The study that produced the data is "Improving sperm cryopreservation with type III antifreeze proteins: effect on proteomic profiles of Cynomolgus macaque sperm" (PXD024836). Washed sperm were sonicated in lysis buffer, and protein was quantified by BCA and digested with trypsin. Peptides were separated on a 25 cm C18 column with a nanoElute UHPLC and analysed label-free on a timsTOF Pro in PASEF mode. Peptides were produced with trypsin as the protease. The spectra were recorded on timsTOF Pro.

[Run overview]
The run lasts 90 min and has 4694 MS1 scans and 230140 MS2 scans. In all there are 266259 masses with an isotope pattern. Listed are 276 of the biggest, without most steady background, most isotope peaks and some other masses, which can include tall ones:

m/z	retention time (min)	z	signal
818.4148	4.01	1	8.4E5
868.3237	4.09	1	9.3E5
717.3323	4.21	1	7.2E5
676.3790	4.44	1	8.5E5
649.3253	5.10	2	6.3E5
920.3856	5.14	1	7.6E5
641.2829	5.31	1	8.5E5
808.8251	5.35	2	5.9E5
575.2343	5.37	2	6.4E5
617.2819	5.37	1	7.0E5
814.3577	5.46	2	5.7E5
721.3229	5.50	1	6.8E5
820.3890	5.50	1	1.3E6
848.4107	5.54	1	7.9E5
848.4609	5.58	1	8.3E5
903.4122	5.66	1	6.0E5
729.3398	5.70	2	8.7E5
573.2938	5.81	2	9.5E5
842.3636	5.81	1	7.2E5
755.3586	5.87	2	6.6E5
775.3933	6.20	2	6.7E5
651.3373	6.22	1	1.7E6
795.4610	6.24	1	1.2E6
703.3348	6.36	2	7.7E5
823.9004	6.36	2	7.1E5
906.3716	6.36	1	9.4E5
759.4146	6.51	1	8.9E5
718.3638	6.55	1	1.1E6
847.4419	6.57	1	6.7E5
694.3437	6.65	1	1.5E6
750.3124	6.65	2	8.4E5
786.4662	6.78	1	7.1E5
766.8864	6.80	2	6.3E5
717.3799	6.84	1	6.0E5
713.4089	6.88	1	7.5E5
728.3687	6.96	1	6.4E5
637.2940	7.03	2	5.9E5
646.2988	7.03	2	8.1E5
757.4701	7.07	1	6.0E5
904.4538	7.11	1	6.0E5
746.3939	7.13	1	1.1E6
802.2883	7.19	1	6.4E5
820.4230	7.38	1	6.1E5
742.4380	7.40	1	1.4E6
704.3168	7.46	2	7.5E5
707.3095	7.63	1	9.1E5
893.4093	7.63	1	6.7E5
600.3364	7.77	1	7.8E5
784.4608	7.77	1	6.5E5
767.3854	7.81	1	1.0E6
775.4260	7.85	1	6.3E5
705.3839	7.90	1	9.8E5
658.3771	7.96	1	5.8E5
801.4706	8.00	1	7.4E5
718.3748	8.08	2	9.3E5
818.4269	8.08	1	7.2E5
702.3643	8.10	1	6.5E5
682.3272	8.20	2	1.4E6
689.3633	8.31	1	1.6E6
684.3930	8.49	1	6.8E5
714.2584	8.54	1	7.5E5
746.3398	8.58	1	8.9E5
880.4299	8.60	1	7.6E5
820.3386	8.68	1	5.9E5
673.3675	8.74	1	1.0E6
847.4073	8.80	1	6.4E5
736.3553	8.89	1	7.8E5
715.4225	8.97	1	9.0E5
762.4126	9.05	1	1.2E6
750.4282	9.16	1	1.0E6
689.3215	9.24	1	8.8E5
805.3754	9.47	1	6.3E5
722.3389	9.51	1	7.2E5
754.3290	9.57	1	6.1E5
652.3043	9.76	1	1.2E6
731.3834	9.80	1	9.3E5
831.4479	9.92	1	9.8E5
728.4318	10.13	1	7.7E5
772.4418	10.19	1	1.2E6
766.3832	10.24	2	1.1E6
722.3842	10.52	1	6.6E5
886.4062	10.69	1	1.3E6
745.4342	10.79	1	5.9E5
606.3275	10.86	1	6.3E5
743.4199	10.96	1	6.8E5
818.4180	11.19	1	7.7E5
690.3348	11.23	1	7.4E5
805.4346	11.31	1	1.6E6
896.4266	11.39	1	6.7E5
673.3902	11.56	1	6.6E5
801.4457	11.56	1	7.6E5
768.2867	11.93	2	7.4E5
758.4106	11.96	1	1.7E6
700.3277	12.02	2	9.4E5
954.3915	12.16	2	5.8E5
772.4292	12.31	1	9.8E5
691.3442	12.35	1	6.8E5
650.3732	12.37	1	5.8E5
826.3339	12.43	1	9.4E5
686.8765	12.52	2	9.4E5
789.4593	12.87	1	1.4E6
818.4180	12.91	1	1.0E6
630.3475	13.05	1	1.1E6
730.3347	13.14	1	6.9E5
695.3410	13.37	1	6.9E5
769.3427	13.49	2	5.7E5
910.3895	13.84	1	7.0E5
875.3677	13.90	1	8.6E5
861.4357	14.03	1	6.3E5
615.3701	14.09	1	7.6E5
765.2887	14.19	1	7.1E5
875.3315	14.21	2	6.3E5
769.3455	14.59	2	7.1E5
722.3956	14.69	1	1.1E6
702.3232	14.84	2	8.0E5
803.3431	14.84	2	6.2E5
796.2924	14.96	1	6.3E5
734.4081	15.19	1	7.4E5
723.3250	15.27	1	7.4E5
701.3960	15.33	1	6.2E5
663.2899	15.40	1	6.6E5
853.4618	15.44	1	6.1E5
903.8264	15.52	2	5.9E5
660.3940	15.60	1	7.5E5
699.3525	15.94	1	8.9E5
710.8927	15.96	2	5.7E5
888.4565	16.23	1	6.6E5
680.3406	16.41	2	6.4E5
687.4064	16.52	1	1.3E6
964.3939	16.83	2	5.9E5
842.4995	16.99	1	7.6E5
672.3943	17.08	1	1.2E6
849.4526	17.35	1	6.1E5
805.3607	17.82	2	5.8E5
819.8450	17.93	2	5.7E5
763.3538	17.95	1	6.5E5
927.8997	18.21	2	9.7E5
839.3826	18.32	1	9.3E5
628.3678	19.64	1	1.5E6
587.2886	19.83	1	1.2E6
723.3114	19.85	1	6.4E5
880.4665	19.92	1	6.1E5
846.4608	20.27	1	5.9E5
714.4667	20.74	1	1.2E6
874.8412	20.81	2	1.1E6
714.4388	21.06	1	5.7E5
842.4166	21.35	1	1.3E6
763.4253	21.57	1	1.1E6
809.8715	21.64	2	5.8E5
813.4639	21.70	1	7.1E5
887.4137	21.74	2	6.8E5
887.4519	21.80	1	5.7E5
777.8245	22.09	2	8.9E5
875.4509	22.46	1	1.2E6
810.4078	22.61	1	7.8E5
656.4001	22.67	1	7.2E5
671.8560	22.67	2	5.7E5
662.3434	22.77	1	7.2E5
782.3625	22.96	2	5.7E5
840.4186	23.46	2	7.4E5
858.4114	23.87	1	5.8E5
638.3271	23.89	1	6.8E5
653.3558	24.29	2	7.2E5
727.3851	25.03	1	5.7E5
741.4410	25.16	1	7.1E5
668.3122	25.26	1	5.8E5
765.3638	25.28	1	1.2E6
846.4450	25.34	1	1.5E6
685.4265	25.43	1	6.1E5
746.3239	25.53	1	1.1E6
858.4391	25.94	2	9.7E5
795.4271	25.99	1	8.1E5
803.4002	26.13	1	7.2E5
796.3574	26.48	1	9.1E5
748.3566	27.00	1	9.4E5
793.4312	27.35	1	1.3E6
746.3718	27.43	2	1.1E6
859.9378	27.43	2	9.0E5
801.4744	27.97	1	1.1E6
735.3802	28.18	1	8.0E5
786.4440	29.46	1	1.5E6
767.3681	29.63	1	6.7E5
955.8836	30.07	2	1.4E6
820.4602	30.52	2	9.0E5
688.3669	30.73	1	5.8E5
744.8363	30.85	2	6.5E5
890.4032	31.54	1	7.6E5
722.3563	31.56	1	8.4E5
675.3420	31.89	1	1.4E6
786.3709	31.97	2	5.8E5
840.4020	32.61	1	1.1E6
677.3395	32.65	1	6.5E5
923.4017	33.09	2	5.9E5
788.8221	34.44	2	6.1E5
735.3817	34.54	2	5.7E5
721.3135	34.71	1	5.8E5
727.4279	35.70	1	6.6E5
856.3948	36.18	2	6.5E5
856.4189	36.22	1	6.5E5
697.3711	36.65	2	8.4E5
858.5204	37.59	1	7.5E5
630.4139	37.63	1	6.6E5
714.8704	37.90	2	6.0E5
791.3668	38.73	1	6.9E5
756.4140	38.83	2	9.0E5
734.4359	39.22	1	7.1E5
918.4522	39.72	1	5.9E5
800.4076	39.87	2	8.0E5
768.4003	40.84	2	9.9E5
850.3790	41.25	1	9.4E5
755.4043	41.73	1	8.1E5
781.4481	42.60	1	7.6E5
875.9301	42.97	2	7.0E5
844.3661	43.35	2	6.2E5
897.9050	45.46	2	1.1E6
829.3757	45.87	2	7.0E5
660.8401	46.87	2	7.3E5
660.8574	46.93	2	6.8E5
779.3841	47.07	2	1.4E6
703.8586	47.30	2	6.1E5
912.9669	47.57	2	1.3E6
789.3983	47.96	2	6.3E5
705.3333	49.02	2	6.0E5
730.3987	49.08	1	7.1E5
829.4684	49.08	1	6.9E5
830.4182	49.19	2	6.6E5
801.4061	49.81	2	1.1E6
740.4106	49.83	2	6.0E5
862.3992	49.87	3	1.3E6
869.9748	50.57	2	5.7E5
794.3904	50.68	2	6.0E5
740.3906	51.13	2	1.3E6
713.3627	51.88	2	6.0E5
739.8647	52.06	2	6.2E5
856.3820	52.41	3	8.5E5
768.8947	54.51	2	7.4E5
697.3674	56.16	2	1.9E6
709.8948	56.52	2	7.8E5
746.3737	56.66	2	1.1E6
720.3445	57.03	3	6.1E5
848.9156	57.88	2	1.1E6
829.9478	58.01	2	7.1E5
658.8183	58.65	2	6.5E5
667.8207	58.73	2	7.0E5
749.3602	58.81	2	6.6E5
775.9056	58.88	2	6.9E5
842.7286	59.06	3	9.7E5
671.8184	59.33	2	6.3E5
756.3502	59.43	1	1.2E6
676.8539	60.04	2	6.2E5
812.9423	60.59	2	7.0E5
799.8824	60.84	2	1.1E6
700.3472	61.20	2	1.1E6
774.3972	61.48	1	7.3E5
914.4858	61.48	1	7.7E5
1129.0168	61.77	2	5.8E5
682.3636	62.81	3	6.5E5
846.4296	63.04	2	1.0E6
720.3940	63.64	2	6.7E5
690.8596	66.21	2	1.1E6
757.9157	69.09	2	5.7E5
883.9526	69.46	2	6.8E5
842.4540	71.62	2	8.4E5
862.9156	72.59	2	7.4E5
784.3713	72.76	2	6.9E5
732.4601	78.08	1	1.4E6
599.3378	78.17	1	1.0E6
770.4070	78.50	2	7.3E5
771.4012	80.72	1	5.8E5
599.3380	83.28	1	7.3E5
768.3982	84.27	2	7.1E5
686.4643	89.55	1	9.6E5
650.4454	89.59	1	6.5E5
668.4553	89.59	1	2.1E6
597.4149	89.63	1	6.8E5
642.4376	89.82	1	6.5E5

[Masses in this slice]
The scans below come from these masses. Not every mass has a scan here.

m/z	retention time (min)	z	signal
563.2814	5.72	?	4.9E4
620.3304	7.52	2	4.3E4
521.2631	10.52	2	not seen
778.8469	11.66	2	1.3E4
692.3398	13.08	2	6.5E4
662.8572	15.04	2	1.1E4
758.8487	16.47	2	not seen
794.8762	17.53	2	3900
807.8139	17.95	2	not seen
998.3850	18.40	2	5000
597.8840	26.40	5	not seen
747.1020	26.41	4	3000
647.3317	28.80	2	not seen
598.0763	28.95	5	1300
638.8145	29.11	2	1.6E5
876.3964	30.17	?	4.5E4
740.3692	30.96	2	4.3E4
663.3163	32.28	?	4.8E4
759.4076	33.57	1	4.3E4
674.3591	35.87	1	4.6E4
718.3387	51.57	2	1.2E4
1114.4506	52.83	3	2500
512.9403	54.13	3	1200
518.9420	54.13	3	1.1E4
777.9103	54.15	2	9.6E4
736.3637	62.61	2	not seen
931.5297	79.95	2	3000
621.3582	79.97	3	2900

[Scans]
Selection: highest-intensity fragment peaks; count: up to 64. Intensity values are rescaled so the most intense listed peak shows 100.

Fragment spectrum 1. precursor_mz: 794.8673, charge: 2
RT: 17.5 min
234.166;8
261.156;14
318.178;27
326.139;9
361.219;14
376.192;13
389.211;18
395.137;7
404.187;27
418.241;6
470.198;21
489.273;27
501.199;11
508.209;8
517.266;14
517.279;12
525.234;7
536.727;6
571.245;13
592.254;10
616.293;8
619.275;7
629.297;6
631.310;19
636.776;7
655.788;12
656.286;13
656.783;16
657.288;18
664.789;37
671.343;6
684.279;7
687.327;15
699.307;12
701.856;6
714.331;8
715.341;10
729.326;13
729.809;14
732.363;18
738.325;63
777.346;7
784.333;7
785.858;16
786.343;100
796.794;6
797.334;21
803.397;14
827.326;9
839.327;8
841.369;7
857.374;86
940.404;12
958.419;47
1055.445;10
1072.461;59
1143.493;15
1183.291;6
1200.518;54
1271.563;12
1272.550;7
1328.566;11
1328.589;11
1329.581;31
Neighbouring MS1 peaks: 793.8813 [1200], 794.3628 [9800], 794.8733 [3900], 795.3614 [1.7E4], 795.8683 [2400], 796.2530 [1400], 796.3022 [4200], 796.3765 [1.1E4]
Assigned peaks:
y3 +C(+57.02)YK	470.198
y4 +T	571.245
y5 +Q	699.307
y6 +S	786.343
y7 +A	857.374
y8 +T	958.419
y9 +N	1072.461
y9(2+)	536.727
y10 +A	1143.493
y11 +G	1200.518
y12 +A	1271.563
y13 +G	1328.589
y13(2+)	664.789
y14(2+) +F	738.325
b2 +IF	261.156
b3 +G	318.178
b4 +A	389.211
b6 +GA	517.279
b7 +N	631.310
b8 +T	732.363
b9 +A	803.397
y8-H2O	940.404
y9-NH3	1055.445
y11-NH3(2+)	592.254
y13-H2O(2+)	655.788
y13-NH3(2+)	656.286
y14-H2O(2+)	729.326
y14-NH3(2+)	729.809
b8-NH3	715.341
a4	361.219
a6	489.273
precursor-H2O(2+)	785.858
y13-NH3(2+) 13C	656.783
y13-NH3(2+) 13C2	657.288
Best candidate: IFGAGANTASQTC(+57.02)YK (99%)

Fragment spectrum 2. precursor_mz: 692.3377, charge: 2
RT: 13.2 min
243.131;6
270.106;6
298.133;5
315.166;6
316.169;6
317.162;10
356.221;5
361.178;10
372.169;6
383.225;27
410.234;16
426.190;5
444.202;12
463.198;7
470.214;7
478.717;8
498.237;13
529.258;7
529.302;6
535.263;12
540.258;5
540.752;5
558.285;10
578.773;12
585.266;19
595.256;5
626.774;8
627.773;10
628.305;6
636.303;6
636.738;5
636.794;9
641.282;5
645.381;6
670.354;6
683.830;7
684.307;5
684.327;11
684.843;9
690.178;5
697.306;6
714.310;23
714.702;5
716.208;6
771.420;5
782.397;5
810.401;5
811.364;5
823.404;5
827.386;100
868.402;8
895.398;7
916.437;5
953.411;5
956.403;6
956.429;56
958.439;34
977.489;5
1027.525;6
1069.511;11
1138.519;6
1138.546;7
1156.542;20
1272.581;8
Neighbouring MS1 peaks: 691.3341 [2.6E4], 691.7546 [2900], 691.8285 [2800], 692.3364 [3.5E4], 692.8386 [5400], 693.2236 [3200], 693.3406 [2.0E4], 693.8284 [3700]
Assigned peaks:
y3 +ADR	361.178
y4 +H	498.237
y5 +S	585.266
y6 +E	714.310
y7 +L	827.386
y8 +E	956.429
y8(2+)	478.717
y9 +L	1069.511
y9(2+)	535.263
y10 +S	1156.542
y10(2+)	578.773
b3 +LNS	315.166
y8-NH3(2+)	470.214
y10-H2O	1138.546
b3-NH3	298.133
b4-H2O	410.234
b5-NH3	540.258
b7-NH3	782.397
precursor-NH3(2+)	683.830
int. LE	243.131
int. ELE	372.169
int. NSLE	444.202
precursor-NH3(2+) 13C	684.327
Best candidate: LNSLELESHADR (99%)

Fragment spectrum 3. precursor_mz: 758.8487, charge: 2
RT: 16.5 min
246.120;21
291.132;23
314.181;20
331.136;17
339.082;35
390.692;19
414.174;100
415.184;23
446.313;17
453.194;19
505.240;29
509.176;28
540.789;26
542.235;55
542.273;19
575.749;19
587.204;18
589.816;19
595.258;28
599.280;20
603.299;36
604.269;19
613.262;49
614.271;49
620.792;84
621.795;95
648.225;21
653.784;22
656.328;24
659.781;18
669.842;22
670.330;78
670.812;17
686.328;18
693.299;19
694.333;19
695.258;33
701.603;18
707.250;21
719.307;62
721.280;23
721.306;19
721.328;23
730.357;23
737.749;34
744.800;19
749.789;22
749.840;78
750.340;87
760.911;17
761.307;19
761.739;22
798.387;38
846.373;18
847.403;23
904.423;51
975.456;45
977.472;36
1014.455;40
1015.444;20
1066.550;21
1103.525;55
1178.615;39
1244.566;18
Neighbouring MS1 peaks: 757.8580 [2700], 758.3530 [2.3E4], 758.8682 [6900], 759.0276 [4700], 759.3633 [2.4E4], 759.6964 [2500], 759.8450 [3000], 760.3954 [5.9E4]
Assigned peaks:
y2 +C(+57.02)C(+57.02)	339.082
y4 +GL	509.176
y6 +PI	719.307
y7 +K	847.403
y8 +G	904.423
y9 +A	975.456
y10 +Q	1103.525
y11(2+) +H	620.792
y12(2+) +F	694.333
b3 +EFH	414.174
b4 +Q	542.235
b5 +A	613.262
b7 +GK	798.387
b11	1178.615
b11(2+)	589.816
b12(2+) +C(+57.02)	669.842
b5-H2O	595.258
b7-H2O(2+)	390.692
precursor-H2O(2+)	749.840
precursor-NH3(2+)	750.340
Best candidate: EFHQAGKPIGLC(+57.02)C(+57.02) (99%)

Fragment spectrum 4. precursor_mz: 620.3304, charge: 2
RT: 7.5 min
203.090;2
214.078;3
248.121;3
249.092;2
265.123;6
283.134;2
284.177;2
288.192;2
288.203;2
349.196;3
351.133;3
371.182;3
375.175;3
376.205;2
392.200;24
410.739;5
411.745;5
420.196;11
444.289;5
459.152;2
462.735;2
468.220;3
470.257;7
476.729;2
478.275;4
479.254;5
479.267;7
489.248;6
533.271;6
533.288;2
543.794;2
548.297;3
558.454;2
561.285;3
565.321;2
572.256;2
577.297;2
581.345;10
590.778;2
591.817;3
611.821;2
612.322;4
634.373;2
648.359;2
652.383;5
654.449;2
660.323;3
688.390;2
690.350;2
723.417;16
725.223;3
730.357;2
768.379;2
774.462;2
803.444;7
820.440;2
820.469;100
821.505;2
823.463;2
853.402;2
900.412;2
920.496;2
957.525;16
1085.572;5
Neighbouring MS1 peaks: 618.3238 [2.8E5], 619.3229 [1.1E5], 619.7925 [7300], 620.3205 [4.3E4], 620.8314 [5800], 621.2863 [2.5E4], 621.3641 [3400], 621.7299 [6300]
Assigned peaks:
y2 +LR	288.203
y4 +GV	444.289
y5 +H	581.345
y6 +A	652.383
y7 +A	723.417
y8 +P	820.469
y8(2+)	410.739
y9 +H	957.525
y9(2+)	479.267
y10 +Q	1085.572
y11(2+) +P	591.817
b3 +GPQ	283.134
b4 +H	420.196
b9	853.402
b10(2+) +V	476.729
b11(2+) +L	533.271
y8-NH3	803.444
b3-H2O	265.123
b10-NH3(2+)	468.220
a4	392.200
precursor-NH3(2+)	611.821
Best candidate: GPQHPAAHGVLR (99%)

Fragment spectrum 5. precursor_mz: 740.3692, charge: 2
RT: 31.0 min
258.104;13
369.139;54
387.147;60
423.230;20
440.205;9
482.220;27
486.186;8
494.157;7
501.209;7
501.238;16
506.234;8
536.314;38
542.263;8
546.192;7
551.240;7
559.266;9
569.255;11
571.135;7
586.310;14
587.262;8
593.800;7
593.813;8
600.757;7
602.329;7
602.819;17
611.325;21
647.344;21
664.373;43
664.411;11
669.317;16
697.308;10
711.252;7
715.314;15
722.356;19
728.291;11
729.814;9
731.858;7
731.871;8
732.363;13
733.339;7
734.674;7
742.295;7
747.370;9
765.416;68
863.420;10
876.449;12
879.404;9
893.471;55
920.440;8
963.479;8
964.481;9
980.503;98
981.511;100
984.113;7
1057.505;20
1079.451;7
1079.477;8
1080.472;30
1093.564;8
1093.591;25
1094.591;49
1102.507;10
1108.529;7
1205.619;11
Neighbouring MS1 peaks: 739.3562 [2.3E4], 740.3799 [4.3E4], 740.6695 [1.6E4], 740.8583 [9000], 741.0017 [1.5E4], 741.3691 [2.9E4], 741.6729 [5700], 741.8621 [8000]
Assigned peaks:
y3 +FTR	423.230
y4 +L	536.314
y5 +Q	664.373
y6 +T	765.416
y7 +Q	893.471
y8 +S	980.503
y9 +L	1093.591
y10(2+) +Q	611.325
b3 +EEQ	387.147
b5 +LS	587.262
b6 +Q	715.314
b9 +TQL	1057.505
y5-NH3	647.344
y7-NH3	876.449
y8-NH3	963.479
y10-H2O(2+)	602.329
y10-NH3(2+)	602.819
b3-H2O	369.139
b4-H2O	482.220
b5-H2O	569.255
b6-H2O	697.308
a5	559.266
precursor-NH3(2+)	731.858
int. EQ	258.104
y8-NH3 13C	964.481
y8 13C	981.511
Best candidate: EEQLSQTQLFTR (99%)

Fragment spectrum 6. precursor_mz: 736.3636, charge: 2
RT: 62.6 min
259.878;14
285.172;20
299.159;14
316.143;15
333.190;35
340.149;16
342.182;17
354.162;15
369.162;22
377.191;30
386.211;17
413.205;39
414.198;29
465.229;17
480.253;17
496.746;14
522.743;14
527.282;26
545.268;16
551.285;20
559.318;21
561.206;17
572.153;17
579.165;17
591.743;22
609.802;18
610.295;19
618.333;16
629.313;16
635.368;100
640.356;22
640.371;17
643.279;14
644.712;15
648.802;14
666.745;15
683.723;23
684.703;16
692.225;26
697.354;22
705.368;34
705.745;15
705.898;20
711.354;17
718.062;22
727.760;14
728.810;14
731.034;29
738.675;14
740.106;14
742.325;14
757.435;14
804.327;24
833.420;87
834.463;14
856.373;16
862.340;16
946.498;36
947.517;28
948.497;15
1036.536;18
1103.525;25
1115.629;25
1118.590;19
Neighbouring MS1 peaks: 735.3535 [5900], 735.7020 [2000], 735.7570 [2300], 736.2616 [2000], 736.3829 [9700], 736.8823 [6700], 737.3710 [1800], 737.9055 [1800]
Assigned peaks: -
Best candidate: no peptide assigned

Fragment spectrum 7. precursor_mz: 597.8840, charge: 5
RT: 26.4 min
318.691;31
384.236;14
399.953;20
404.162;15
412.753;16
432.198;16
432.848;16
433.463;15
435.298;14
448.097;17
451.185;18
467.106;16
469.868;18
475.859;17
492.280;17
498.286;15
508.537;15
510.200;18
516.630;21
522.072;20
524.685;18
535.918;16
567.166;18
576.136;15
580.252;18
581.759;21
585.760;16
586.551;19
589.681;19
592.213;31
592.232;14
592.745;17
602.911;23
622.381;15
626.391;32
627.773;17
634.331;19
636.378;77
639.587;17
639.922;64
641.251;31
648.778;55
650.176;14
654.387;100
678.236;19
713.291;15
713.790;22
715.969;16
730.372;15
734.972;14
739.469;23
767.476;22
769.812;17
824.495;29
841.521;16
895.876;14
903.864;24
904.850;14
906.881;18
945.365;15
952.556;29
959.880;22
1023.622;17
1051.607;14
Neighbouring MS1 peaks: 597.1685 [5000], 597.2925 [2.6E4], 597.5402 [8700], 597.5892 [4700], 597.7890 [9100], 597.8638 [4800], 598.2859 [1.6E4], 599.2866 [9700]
Assigned peaks:
y5	634.331
y9(2+)	580.252
y10(2+) +H	648.778
y10(3+)	432.848
y11(2+) +E	713.291
y11(3+)	475.859
y14(2+) +SYM	903.864
y14(3+)	602.911
b6	654.387
b7 +I	767.476
b7(2+)	384.236
b8 +G	824.495
b8(2+)	412.753
b9 +Q	952.556
b10 +V	1051.607
y6-H2O	730.372
y12-H2O(2+)	769.812
b6-H2O	636.378
b6-H2O(2+)	318.691
a6	626.391
a10	1023.622
int. EHH	404.162
int. PISSI	498.286
int. QSYM	510.200
y11(2+) 13C	713.790
Best candidate: IRPISSIGQVQSYMEHHC(+57.02)NNSTDRR (90%)

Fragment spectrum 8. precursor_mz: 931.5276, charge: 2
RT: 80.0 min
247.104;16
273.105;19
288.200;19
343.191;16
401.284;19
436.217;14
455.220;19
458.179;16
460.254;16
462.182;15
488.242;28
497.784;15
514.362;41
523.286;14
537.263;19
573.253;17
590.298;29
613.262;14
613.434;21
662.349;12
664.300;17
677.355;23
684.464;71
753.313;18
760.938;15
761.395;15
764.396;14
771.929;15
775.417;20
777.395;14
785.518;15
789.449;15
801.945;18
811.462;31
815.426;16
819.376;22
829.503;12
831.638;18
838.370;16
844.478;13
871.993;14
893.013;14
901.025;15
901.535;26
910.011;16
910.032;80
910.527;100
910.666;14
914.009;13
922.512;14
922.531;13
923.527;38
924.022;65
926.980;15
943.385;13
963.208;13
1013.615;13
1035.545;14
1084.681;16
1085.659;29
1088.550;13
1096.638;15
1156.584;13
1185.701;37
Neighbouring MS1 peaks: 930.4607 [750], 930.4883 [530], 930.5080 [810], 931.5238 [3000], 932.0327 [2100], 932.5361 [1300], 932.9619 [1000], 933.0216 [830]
Assigned peaks:
y2 +LR	288.200
y3 +L	401.284
y4 +L	514.362
y5 +V	613.434
y6 +A	684.464
y7 +T	785.518
y9 +VE	1013.615
y10 +A	1084.681
y11 +T	1185.701
b3 +LQT	343.191
b5 +YK(+43.01)	677.355
b15(2+)	844.478
y14-H2O(2+)	801.945
b4-H2O	488.242
b6-NH3	761.395
precursor-H2O(2+)	922.531
int. TYK(+43.01)	436.217
int. TYK(+43.01)T	537.263
Best candidate: LQTYK(+43.01)TAVETAVLLLR (85%)

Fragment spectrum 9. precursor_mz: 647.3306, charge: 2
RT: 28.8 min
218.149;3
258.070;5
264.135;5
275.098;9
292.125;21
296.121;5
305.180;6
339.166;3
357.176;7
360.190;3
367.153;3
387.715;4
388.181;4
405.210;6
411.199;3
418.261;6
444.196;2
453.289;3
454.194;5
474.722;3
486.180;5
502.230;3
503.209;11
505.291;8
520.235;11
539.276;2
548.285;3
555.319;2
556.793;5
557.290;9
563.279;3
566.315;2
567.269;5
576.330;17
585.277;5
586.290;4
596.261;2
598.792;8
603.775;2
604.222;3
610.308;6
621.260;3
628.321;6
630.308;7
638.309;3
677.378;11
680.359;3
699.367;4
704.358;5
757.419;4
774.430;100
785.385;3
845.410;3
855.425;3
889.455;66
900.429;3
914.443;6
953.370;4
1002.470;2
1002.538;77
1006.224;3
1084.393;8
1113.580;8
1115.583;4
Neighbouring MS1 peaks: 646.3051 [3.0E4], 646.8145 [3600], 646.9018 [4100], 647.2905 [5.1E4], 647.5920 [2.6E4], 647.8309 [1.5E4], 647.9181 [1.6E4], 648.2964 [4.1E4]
Assigned peaks:
y2 +AK	218.149
y3 +S	305.180
y4 +I	418.261
y5 +S	505.291
y6 +A	576.330
y7 +T	677.378
y8 +P	774.430
y8(2+)	387.715
y9 +D	889.455
y10 +L	1002.538
b2 +YQ	292.125
b3 +L	405.210
b4 +D	520.235
y11-NH3	1113.580
y11-H2O(2+)	556.793
y11-NH3(2+)	557.290
b2-NH3	275.098
b3-NH3	388.181
b4-H2O	502.230
b4-NH3	503.209
a2	264.135
int. QLD	357.176
Best candidate: YQLDPTASISAK (99%)

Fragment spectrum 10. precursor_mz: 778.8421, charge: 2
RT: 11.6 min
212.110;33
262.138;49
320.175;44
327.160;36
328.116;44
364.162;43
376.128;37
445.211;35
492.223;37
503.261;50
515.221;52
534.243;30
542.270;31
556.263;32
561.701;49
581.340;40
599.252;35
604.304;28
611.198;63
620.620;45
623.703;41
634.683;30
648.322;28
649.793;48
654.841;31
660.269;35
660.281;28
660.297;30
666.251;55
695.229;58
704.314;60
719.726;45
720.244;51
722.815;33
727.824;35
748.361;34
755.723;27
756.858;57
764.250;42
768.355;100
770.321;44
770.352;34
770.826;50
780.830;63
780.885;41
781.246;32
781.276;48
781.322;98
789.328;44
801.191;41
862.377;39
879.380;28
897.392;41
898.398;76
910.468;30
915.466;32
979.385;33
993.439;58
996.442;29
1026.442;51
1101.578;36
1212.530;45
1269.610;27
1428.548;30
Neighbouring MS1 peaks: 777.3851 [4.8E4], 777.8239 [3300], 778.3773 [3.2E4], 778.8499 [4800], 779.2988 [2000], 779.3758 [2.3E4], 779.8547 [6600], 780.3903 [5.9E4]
Assigned peaks:
y7	768.355
y8 +E	897.392
y9 +E	1026.442
y10 +W	1212.530
b5	660.297
b6 +E	789.328
y8-H2O	879.380
b3-H2O	327.160
precursor-NH3(2+)	770.352
Best candidate: KSEWEEAYTNSGR (90%)

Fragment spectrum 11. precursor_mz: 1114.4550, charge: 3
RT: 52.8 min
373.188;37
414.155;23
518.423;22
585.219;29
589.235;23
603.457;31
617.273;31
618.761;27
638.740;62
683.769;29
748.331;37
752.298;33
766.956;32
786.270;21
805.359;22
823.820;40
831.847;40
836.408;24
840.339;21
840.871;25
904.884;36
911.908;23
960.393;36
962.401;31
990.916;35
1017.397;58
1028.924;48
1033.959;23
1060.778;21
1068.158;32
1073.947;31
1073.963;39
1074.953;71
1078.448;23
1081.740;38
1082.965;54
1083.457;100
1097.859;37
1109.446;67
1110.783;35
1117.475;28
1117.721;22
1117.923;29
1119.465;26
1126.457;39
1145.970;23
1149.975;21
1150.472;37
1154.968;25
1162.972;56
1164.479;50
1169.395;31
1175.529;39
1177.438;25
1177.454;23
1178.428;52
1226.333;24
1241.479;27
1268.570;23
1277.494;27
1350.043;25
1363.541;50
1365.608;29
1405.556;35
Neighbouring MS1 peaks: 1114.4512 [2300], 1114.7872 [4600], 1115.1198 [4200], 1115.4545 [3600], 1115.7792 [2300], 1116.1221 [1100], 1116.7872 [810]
Assigned peaks:
y4	617.273
y5 +M	748.331
y7 +PD	960.393
y8 +G	1017.397
y9 +C(+57.02)	1177.454
y9(2+)	589.235
y11 +SV	1363.541
b19(2+)	1082.965
b20(2+) +C(+57.02)	1162.972
y14-NH3(2+)	823.820
y19-NH3(2+)	1119.465
y24-NH3(2+)	1405.556
b19-H2O(2+)	1073.963
Best candidate: TSYYSVDDRDETFVQDGSVC(+57.02)GPDMYC(+57.02)FK (60%)

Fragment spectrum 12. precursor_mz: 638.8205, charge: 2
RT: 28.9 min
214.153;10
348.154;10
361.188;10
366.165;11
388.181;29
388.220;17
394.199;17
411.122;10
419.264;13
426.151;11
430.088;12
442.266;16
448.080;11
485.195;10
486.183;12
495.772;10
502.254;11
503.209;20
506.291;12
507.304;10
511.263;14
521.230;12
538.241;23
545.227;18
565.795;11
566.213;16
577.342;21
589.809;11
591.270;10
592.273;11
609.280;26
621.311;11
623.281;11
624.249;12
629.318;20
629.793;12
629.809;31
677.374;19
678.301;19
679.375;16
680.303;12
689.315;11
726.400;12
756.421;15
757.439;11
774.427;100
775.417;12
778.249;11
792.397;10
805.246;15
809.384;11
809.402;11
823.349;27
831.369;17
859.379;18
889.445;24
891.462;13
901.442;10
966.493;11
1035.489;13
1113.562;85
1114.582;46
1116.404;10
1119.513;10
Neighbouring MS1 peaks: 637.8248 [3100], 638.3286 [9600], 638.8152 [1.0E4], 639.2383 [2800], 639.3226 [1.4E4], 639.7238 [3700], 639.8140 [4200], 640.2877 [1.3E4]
Assigned peaks:
y7	677.374
y8 +P	774.427
y9 +D	889.445
y11 +Q(-17.03)L	1113.562
b3 +YQ(-17.03)L	388.181
b4 +D	503.209
b8	859.379
y8-H2O	756.421
b4-H2O	485.195
b4-NH3	486.183
precursor-H2O(2+)	629.809
Best candidate: YQ(-17.03)LDPTASISAK (35%)

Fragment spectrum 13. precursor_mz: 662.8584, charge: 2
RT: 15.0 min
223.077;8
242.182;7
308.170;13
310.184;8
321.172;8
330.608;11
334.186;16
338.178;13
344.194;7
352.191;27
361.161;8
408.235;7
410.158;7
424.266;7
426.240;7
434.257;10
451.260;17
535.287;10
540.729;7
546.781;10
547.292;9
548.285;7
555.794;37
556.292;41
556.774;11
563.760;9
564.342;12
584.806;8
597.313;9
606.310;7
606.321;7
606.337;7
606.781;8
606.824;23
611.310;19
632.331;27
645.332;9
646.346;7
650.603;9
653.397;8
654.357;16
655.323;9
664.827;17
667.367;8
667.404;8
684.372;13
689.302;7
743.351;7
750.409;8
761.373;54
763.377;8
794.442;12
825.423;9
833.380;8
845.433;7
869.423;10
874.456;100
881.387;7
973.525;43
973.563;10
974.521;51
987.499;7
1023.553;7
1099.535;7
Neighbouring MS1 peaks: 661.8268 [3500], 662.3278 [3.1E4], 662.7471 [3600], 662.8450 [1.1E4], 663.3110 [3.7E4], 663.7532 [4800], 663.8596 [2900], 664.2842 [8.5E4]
Assigned peaks:
y5	632.331
y6 +E	761.373
y7 +L	874.456
y8 +V	973.525
y9(2+) +H	555.794
y10(2+) +T	606.321
b3 +LTH	352.191
b4 +V	451.260
b5 +L	564.342
b7 +ET	794.442
y6-H2O	743.351
y9-H2O(2+)	546.781
y9-NH3(2+)	547.292
y10-H2O(2+)	597.313
b3-H2O	334.186
precursor-NH3(2+)	654.357
int. THV	338.178
y9(2+) 13C	556.292
y8 13C	974.521
Best candidate: LTHVLETVEQR (99%)

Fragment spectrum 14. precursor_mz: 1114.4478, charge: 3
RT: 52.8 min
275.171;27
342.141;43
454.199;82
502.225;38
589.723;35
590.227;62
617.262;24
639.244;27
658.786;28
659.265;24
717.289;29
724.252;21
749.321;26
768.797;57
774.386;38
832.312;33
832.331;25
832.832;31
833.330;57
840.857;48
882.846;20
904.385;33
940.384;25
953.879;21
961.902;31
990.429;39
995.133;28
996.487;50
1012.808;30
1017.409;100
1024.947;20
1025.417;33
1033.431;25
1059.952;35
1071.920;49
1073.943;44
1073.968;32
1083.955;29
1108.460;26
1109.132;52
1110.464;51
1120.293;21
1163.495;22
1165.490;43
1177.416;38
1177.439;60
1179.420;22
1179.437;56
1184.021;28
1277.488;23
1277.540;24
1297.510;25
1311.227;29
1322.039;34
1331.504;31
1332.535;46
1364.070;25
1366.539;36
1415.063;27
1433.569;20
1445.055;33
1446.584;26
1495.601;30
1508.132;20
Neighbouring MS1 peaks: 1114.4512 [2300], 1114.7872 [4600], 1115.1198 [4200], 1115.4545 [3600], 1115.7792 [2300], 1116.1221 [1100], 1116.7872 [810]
Assigned peaks:
y4	617.262
y8	1017.409
y9 +C(+57.02)	1177.439
y14(2+)	832.331
y25(2+)	1495.601
b11	1331.504
b18(2+)	1033.431
b23(2+)	1297.510
b19-H2O(2+)	1073.968
precursor-H2O(3+)	1108.460
y14(2+) 13C	832.832
y14(2+) 13C2	833.330
Best candidate: TSYYSVDDRDETFVQDGSVC(+57.02)GPDMYC(+57.02)FK (60%)

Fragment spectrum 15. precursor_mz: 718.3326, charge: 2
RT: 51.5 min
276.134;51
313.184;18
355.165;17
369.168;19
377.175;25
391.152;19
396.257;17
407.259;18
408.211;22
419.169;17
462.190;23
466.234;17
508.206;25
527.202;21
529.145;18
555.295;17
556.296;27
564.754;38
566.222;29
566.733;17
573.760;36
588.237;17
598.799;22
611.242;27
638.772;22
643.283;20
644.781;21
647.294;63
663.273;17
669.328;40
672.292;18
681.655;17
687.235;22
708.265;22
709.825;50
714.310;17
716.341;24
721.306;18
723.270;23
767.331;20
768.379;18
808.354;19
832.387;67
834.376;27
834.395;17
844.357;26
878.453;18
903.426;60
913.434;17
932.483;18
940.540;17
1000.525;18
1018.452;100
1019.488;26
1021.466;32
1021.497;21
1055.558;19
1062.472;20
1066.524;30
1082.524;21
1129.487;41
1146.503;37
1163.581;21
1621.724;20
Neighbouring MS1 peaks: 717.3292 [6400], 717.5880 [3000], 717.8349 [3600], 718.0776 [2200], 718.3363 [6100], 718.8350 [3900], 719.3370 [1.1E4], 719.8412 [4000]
Assigned peaks:
y4	555.295
y5 +N	669.328
y6 +Y	832.387
y7 +A	903.426
y8 +D	1018.452
y9 +Q	1146.503
y9(2+)	573.760
y10(2+) +F	647.294
b7	767.331
y9-NH3	1129.487
y9-H2O(2+)	564.754
y10-NH3(2+)	638.772
precursor-NH3(2+)	709.825
int. AFQD	462.190
Best candidate: AAFQDAYNFFNK (99%)

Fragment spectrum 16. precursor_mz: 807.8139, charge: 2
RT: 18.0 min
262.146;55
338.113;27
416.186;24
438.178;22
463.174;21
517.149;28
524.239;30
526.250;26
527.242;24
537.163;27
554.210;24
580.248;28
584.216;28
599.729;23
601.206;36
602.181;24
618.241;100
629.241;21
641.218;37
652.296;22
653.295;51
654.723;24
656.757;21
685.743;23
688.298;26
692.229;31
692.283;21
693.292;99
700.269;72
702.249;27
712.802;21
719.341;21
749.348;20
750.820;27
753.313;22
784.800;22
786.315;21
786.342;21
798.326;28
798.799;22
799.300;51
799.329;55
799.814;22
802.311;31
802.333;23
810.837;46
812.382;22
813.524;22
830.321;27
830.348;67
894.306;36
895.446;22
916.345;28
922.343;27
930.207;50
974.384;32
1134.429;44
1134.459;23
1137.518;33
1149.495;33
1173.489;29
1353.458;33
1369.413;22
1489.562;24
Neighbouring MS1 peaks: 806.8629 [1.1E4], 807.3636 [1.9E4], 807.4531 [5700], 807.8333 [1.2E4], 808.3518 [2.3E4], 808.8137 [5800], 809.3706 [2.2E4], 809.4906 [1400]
Assigned peaks:
y2 +SR	262.146
y6	693.292
y7 +H	830.348
y10 +C(+57.02)SG	1134.429
y11(2+) +T	618.241
b5	641.218
b12	1353.458
b4-H2O	463.174
precursor-H2O(2+)	798.799
precursor-NH3(2+)	799.300
Best candidate: SEYTC(+57.02)SGHGVC(+57.02)DSR (75%)

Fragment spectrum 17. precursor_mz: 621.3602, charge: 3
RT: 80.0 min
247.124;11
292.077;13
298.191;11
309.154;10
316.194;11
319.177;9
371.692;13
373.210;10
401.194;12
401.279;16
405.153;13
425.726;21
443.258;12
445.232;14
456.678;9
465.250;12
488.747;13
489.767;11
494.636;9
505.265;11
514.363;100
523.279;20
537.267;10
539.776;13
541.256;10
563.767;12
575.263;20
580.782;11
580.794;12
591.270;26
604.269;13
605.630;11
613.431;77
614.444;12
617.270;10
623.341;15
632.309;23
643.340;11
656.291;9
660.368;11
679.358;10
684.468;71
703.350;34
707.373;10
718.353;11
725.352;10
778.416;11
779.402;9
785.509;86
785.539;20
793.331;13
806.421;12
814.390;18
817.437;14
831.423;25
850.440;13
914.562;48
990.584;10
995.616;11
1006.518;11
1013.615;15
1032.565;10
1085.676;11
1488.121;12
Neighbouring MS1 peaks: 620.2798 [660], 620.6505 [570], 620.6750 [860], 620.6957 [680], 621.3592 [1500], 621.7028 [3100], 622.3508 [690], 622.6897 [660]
Assigned peaks:
y3 +LLR	401.279
y4 +L	514.363
y5 +V	613.431
y6 +A	684.468
y7 +T	785.539
y8 +E	914.562
y9 +V	1013.615
b6	778.416
y9-H2O	995.616
b7-H2O	831.423
b10-H2O(2+)	580.794
int. K(+43.01)TAV	443.258
Best candidate: LQTYK(+43.01)TAVETAVLLLR (40%)

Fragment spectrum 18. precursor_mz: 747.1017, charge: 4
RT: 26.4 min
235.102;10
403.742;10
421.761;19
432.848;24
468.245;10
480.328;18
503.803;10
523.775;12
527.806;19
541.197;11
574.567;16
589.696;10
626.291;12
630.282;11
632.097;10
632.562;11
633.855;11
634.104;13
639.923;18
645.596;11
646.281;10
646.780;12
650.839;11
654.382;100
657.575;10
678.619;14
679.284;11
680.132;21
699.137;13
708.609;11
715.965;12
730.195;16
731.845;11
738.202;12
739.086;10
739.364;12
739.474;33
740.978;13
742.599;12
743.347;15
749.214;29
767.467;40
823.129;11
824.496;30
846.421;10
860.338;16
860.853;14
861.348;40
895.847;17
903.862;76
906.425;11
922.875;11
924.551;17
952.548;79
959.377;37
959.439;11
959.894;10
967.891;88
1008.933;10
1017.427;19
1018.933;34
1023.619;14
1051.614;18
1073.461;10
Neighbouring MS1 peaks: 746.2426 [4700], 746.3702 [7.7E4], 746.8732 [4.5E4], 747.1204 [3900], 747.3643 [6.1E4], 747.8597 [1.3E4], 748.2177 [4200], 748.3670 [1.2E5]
Same neutral mass as scan 7, at another charge and at about the same time. Shared peaks include scan 7's b6, b7, b8, b9, b10, y10(3+) and y14(2+).
Assigned peaks:
y10(3+)	432.848
y13(2+) +YME	860.338
y14(2+) +S	903.862
y15(2+) +Q	967.891
y15(3+)	645.596
y16(2+) +V	1017.427
y16(3+)	678.619
b4	480.328
b6 +SS	654.382
b7 +I	767.467
b8 +G	824.496
b9 +Q	952.548
b10 +V	1051.614
b12(2+) +QS	633.855
y15-NH3(2+)	959.377
b8-H2O(2+)	403.742
a7	739.474
a9	924.551
a10	1023.619
precursor-H2O(4+)	742.599
Best candidate: IRPISSIGQVQSYMEHHC(+57.02)NNSTDRR (90%)

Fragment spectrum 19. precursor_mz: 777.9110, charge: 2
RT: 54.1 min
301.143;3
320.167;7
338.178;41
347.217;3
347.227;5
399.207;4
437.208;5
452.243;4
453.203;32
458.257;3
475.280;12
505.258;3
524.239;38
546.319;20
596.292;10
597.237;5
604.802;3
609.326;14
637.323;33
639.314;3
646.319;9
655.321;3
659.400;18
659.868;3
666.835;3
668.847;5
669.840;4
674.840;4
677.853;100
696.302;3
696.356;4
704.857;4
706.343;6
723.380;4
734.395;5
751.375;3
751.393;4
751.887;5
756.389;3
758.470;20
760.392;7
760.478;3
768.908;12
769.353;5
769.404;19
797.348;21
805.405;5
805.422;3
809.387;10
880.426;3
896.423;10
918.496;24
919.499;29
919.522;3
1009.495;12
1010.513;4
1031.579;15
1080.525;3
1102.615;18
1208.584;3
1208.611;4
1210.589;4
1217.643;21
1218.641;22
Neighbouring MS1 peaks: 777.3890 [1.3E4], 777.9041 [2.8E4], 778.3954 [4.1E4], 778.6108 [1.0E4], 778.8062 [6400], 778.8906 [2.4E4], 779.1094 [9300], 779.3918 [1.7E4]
Assigned peaks:
y3 +TVK	347.227
y4 +Q	475.280
y5 +A	546.319
y6 +L	659.400
y7 +V	758.470
y8 +C(+57.02)	918.496
y9 +L	1031.579
y10 +A	1102.615
y11 +D	1217.643
y11(2+)	609.326
y12(2+) +H	677.853
y13(2+) +L	734.395
b3 +SLH	338.178
b4 +D	453.203
b5 +A	524.239
b6 +L	637.323
b7 +C(+57.02)	797.348
b8 +V	896.423
b9 +L	1009.495
b9(2+)	505.258
b10 +A	1080.525
b11 +Q	1208.584
b11(2+)	604.802
b12(2+) +T	655.321
b13(2+) +V	704.857
y4-NH3	458.257
y12-H2O(2+)	668.847
b3-H2O	320.167
b11-NH3(2+)	596.292
b12-H2O(2+)	646.319
a7	769.353
precursor-H2O(2+)	768.908
precursor-NH3(2+)	769.404
int. LHDA	437.208
y11 13C	1218.641
Best candidate: SLHDALC(+57.02)VLAQTVK (99%)

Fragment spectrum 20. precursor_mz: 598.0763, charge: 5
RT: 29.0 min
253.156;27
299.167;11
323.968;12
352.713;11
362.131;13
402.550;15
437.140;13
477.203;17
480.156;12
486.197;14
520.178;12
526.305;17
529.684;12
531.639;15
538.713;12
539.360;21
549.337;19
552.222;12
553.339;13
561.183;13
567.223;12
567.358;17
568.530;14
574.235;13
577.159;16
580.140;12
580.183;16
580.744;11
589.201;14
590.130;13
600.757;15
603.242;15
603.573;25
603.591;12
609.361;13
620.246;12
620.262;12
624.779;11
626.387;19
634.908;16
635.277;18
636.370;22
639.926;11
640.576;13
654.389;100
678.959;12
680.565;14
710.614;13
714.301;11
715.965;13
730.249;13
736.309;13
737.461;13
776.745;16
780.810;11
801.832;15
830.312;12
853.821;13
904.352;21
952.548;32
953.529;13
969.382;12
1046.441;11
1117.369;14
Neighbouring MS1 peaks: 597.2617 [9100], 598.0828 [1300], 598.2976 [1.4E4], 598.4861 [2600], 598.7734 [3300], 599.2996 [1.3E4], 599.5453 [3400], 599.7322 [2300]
Assigned peaks:
y9(2+)	580.744
y13(3+)	574.235
y14(2+) +S	904.352
y14(3+)	603.242
y16(3+) +VQ	678.959
b5	567.358
b6 +S	654.389
b9 +IGQ	952.548
b6-H2O	636.370
a5	539.360
int. IGQ	299.167
y14(3+) 13C	603.573
Best candidate: IRPISSIGQVQSYMEHHC(+57.02)NN(+0.98)STDRR (30%); or IRPISSIGQVQSYMEHHC(+57.02)N(+0.98)NSTDRR (30%)
The site of the modification is ambiguous.

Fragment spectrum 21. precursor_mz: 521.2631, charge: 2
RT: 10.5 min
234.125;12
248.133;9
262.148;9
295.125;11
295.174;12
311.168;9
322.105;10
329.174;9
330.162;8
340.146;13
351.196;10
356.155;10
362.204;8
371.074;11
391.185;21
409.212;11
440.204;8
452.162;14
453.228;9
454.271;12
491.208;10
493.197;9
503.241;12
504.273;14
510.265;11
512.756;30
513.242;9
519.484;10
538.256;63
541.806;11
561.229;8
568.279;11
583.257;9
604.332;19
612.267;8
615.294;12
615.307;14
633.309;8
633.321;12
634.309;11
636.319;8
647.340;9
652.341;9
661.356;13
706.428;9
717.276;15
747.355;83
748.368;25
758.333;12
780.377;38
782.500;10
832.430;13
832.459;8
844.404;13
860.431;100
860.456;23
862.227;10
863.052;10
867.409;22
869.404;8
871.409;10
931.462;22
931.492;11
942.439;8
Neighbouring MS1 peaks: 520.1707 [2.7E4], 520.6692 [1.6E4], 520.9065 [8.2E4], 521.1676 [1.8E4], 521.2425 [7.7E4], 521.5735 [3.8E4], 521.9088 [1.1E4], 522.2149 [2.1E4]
Assigned peaks: -
Best candidate: none found

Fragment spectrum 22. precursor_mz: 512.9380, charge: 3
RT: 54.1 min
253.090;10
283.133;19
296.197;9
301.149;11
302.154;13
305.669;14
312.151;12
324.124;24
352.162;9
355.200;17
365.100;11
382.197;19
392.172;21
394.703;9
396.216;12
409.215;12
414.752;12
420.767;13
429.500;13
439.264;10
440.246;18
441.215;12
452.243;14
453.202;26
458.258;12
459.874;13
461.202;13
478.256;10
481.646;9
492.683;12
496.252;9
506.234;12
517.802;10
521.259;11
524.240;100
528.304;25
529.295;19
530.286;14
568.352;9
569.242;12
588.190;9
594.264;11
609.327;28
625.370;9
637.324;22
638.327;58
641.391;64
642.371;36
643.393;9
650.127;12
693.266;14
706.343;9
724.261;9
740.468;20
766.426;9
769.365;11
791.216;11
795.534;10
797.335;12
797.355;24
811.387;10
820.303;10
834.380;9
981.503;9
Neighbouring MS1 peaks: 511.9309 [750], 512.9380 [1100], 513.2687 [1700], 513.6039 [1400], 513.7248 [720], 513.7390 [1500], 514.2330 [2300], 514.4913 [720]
Assigned peaks:
y5	528.304
y6 +L	641.391
y7 +V	740.468
b4	453.202
b5 +A	524.240
b6 +L	637.324
b7 +C(+57.02)	797.355
y4-H2O	439.264
y4-NH3	440.246
b5-H2O	506.234
b9-H2O(2+)	496.252
a6	609.327
int. HDA	324.124
Best candidate: SLHDALC(+57.02)VLAQT(-18.01)VK (40%)

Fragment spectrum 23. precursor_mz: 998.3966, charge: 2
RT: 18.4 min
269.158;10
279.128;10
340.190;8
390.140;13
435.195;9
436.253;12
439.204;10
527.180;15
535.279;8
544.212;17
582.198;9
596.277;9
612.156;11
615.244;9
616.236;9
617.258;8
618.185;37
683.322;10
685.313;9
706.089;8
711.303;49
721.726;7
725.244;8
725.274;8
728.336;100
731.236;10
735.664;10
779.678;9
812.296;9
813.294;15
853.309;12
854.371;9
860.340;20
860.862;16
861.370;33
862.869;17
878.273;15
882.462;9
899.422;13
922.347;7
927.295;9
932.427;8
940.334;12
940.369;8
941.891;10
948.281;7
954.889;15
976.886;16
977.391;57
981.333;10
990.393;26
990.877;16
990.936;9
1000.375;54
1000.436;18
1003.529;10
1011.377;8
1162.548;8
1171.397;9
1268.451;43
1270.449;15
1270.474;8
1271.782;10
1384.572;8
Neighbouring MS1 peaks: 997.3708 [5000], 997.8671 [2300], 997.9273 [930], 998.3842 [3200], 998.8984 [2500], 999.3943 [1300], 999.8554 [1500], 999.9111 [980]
Assigned peaks:
y3 +C(+57.02)QK	435.195
y7	940.334
y8 +A	1011.377
y9 +C(+57.02)	1171.397
y10 +P	1268.451
y14(2+)	860.862
b4	544.212
b5 +A	615.244
b4-NH3	527.180
b6-NH3	711.303
int. PK(+43.01)A	340.190
y14(2+) 13C	861.370
Best candidate: DC(+57.02)PK(+43.01)ALPC(+57.02)AESC(+57.02)EC(+57.02)QK (40%)

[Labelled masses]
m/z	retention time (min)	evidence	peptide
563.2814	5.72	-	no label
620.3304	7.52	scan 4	GPQHPAAHGVLR
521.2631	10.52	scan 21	no label
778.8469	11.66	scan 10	KSEWEEAYTNSGR
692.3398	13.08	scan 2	LNSLELESHADR
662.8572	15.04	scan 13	LTHVLETVEQR
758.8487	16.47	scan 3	EFHQAGKPIGLC(+57.02)C(+57.02)
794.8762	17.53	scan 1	IFGAGANTASQTC(+57.02)YK
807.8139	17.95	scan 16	SEYTC(+57.02)SGHGVC(+57.02)DSR (uncertain)
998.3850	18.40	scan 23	DC(+57.02)PK(+43.01)ALPC(+57.02)AESC(+57.02)EC(+57.02)QK (only a guess)
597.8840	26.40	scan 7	IRPISSIGQVQSYMEHHC(+57.02)NNSTDRR
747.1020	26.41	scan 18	IRPISSIGQVQSYMEHHC(+57.02)NNSTDRR
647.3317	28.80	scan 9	YQLDPTASISAK
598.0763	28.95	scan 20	IRPISSIGQVQSYMEHHC(+57.02)NN(+0.98)STDRR (only a guess)
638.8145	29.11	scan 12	YQ(-17.03)LDPTASISAK (only a guess)
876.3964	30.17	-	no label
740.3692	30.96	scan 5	EEQLSQTQLFTR
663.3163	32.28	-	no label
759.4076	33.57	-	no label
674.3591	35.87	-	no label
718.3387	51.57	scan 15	AAFQDAYNFFNK
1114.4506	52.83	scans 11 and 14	TSYYSVDDRDETFVQDGSVC(+57.02)GPDMYC(+57.02)FK (uncertain)
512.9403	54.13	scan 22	SLHDALC(+57.02)VLAQT(-18.01)VK (only a guess)
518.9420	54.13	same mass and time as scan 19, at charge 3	SLHDALC(+57.02)VLAQTVK
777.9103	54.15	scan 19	SLHDALC(+57.02)VLAQTVK
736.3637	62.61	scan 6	no label
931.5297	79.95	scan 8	LQTYK(+43.01)TAVETAVLLLR
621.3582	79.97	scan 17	LQTYK(+43.01)TAVETAVLLLR (only a guess)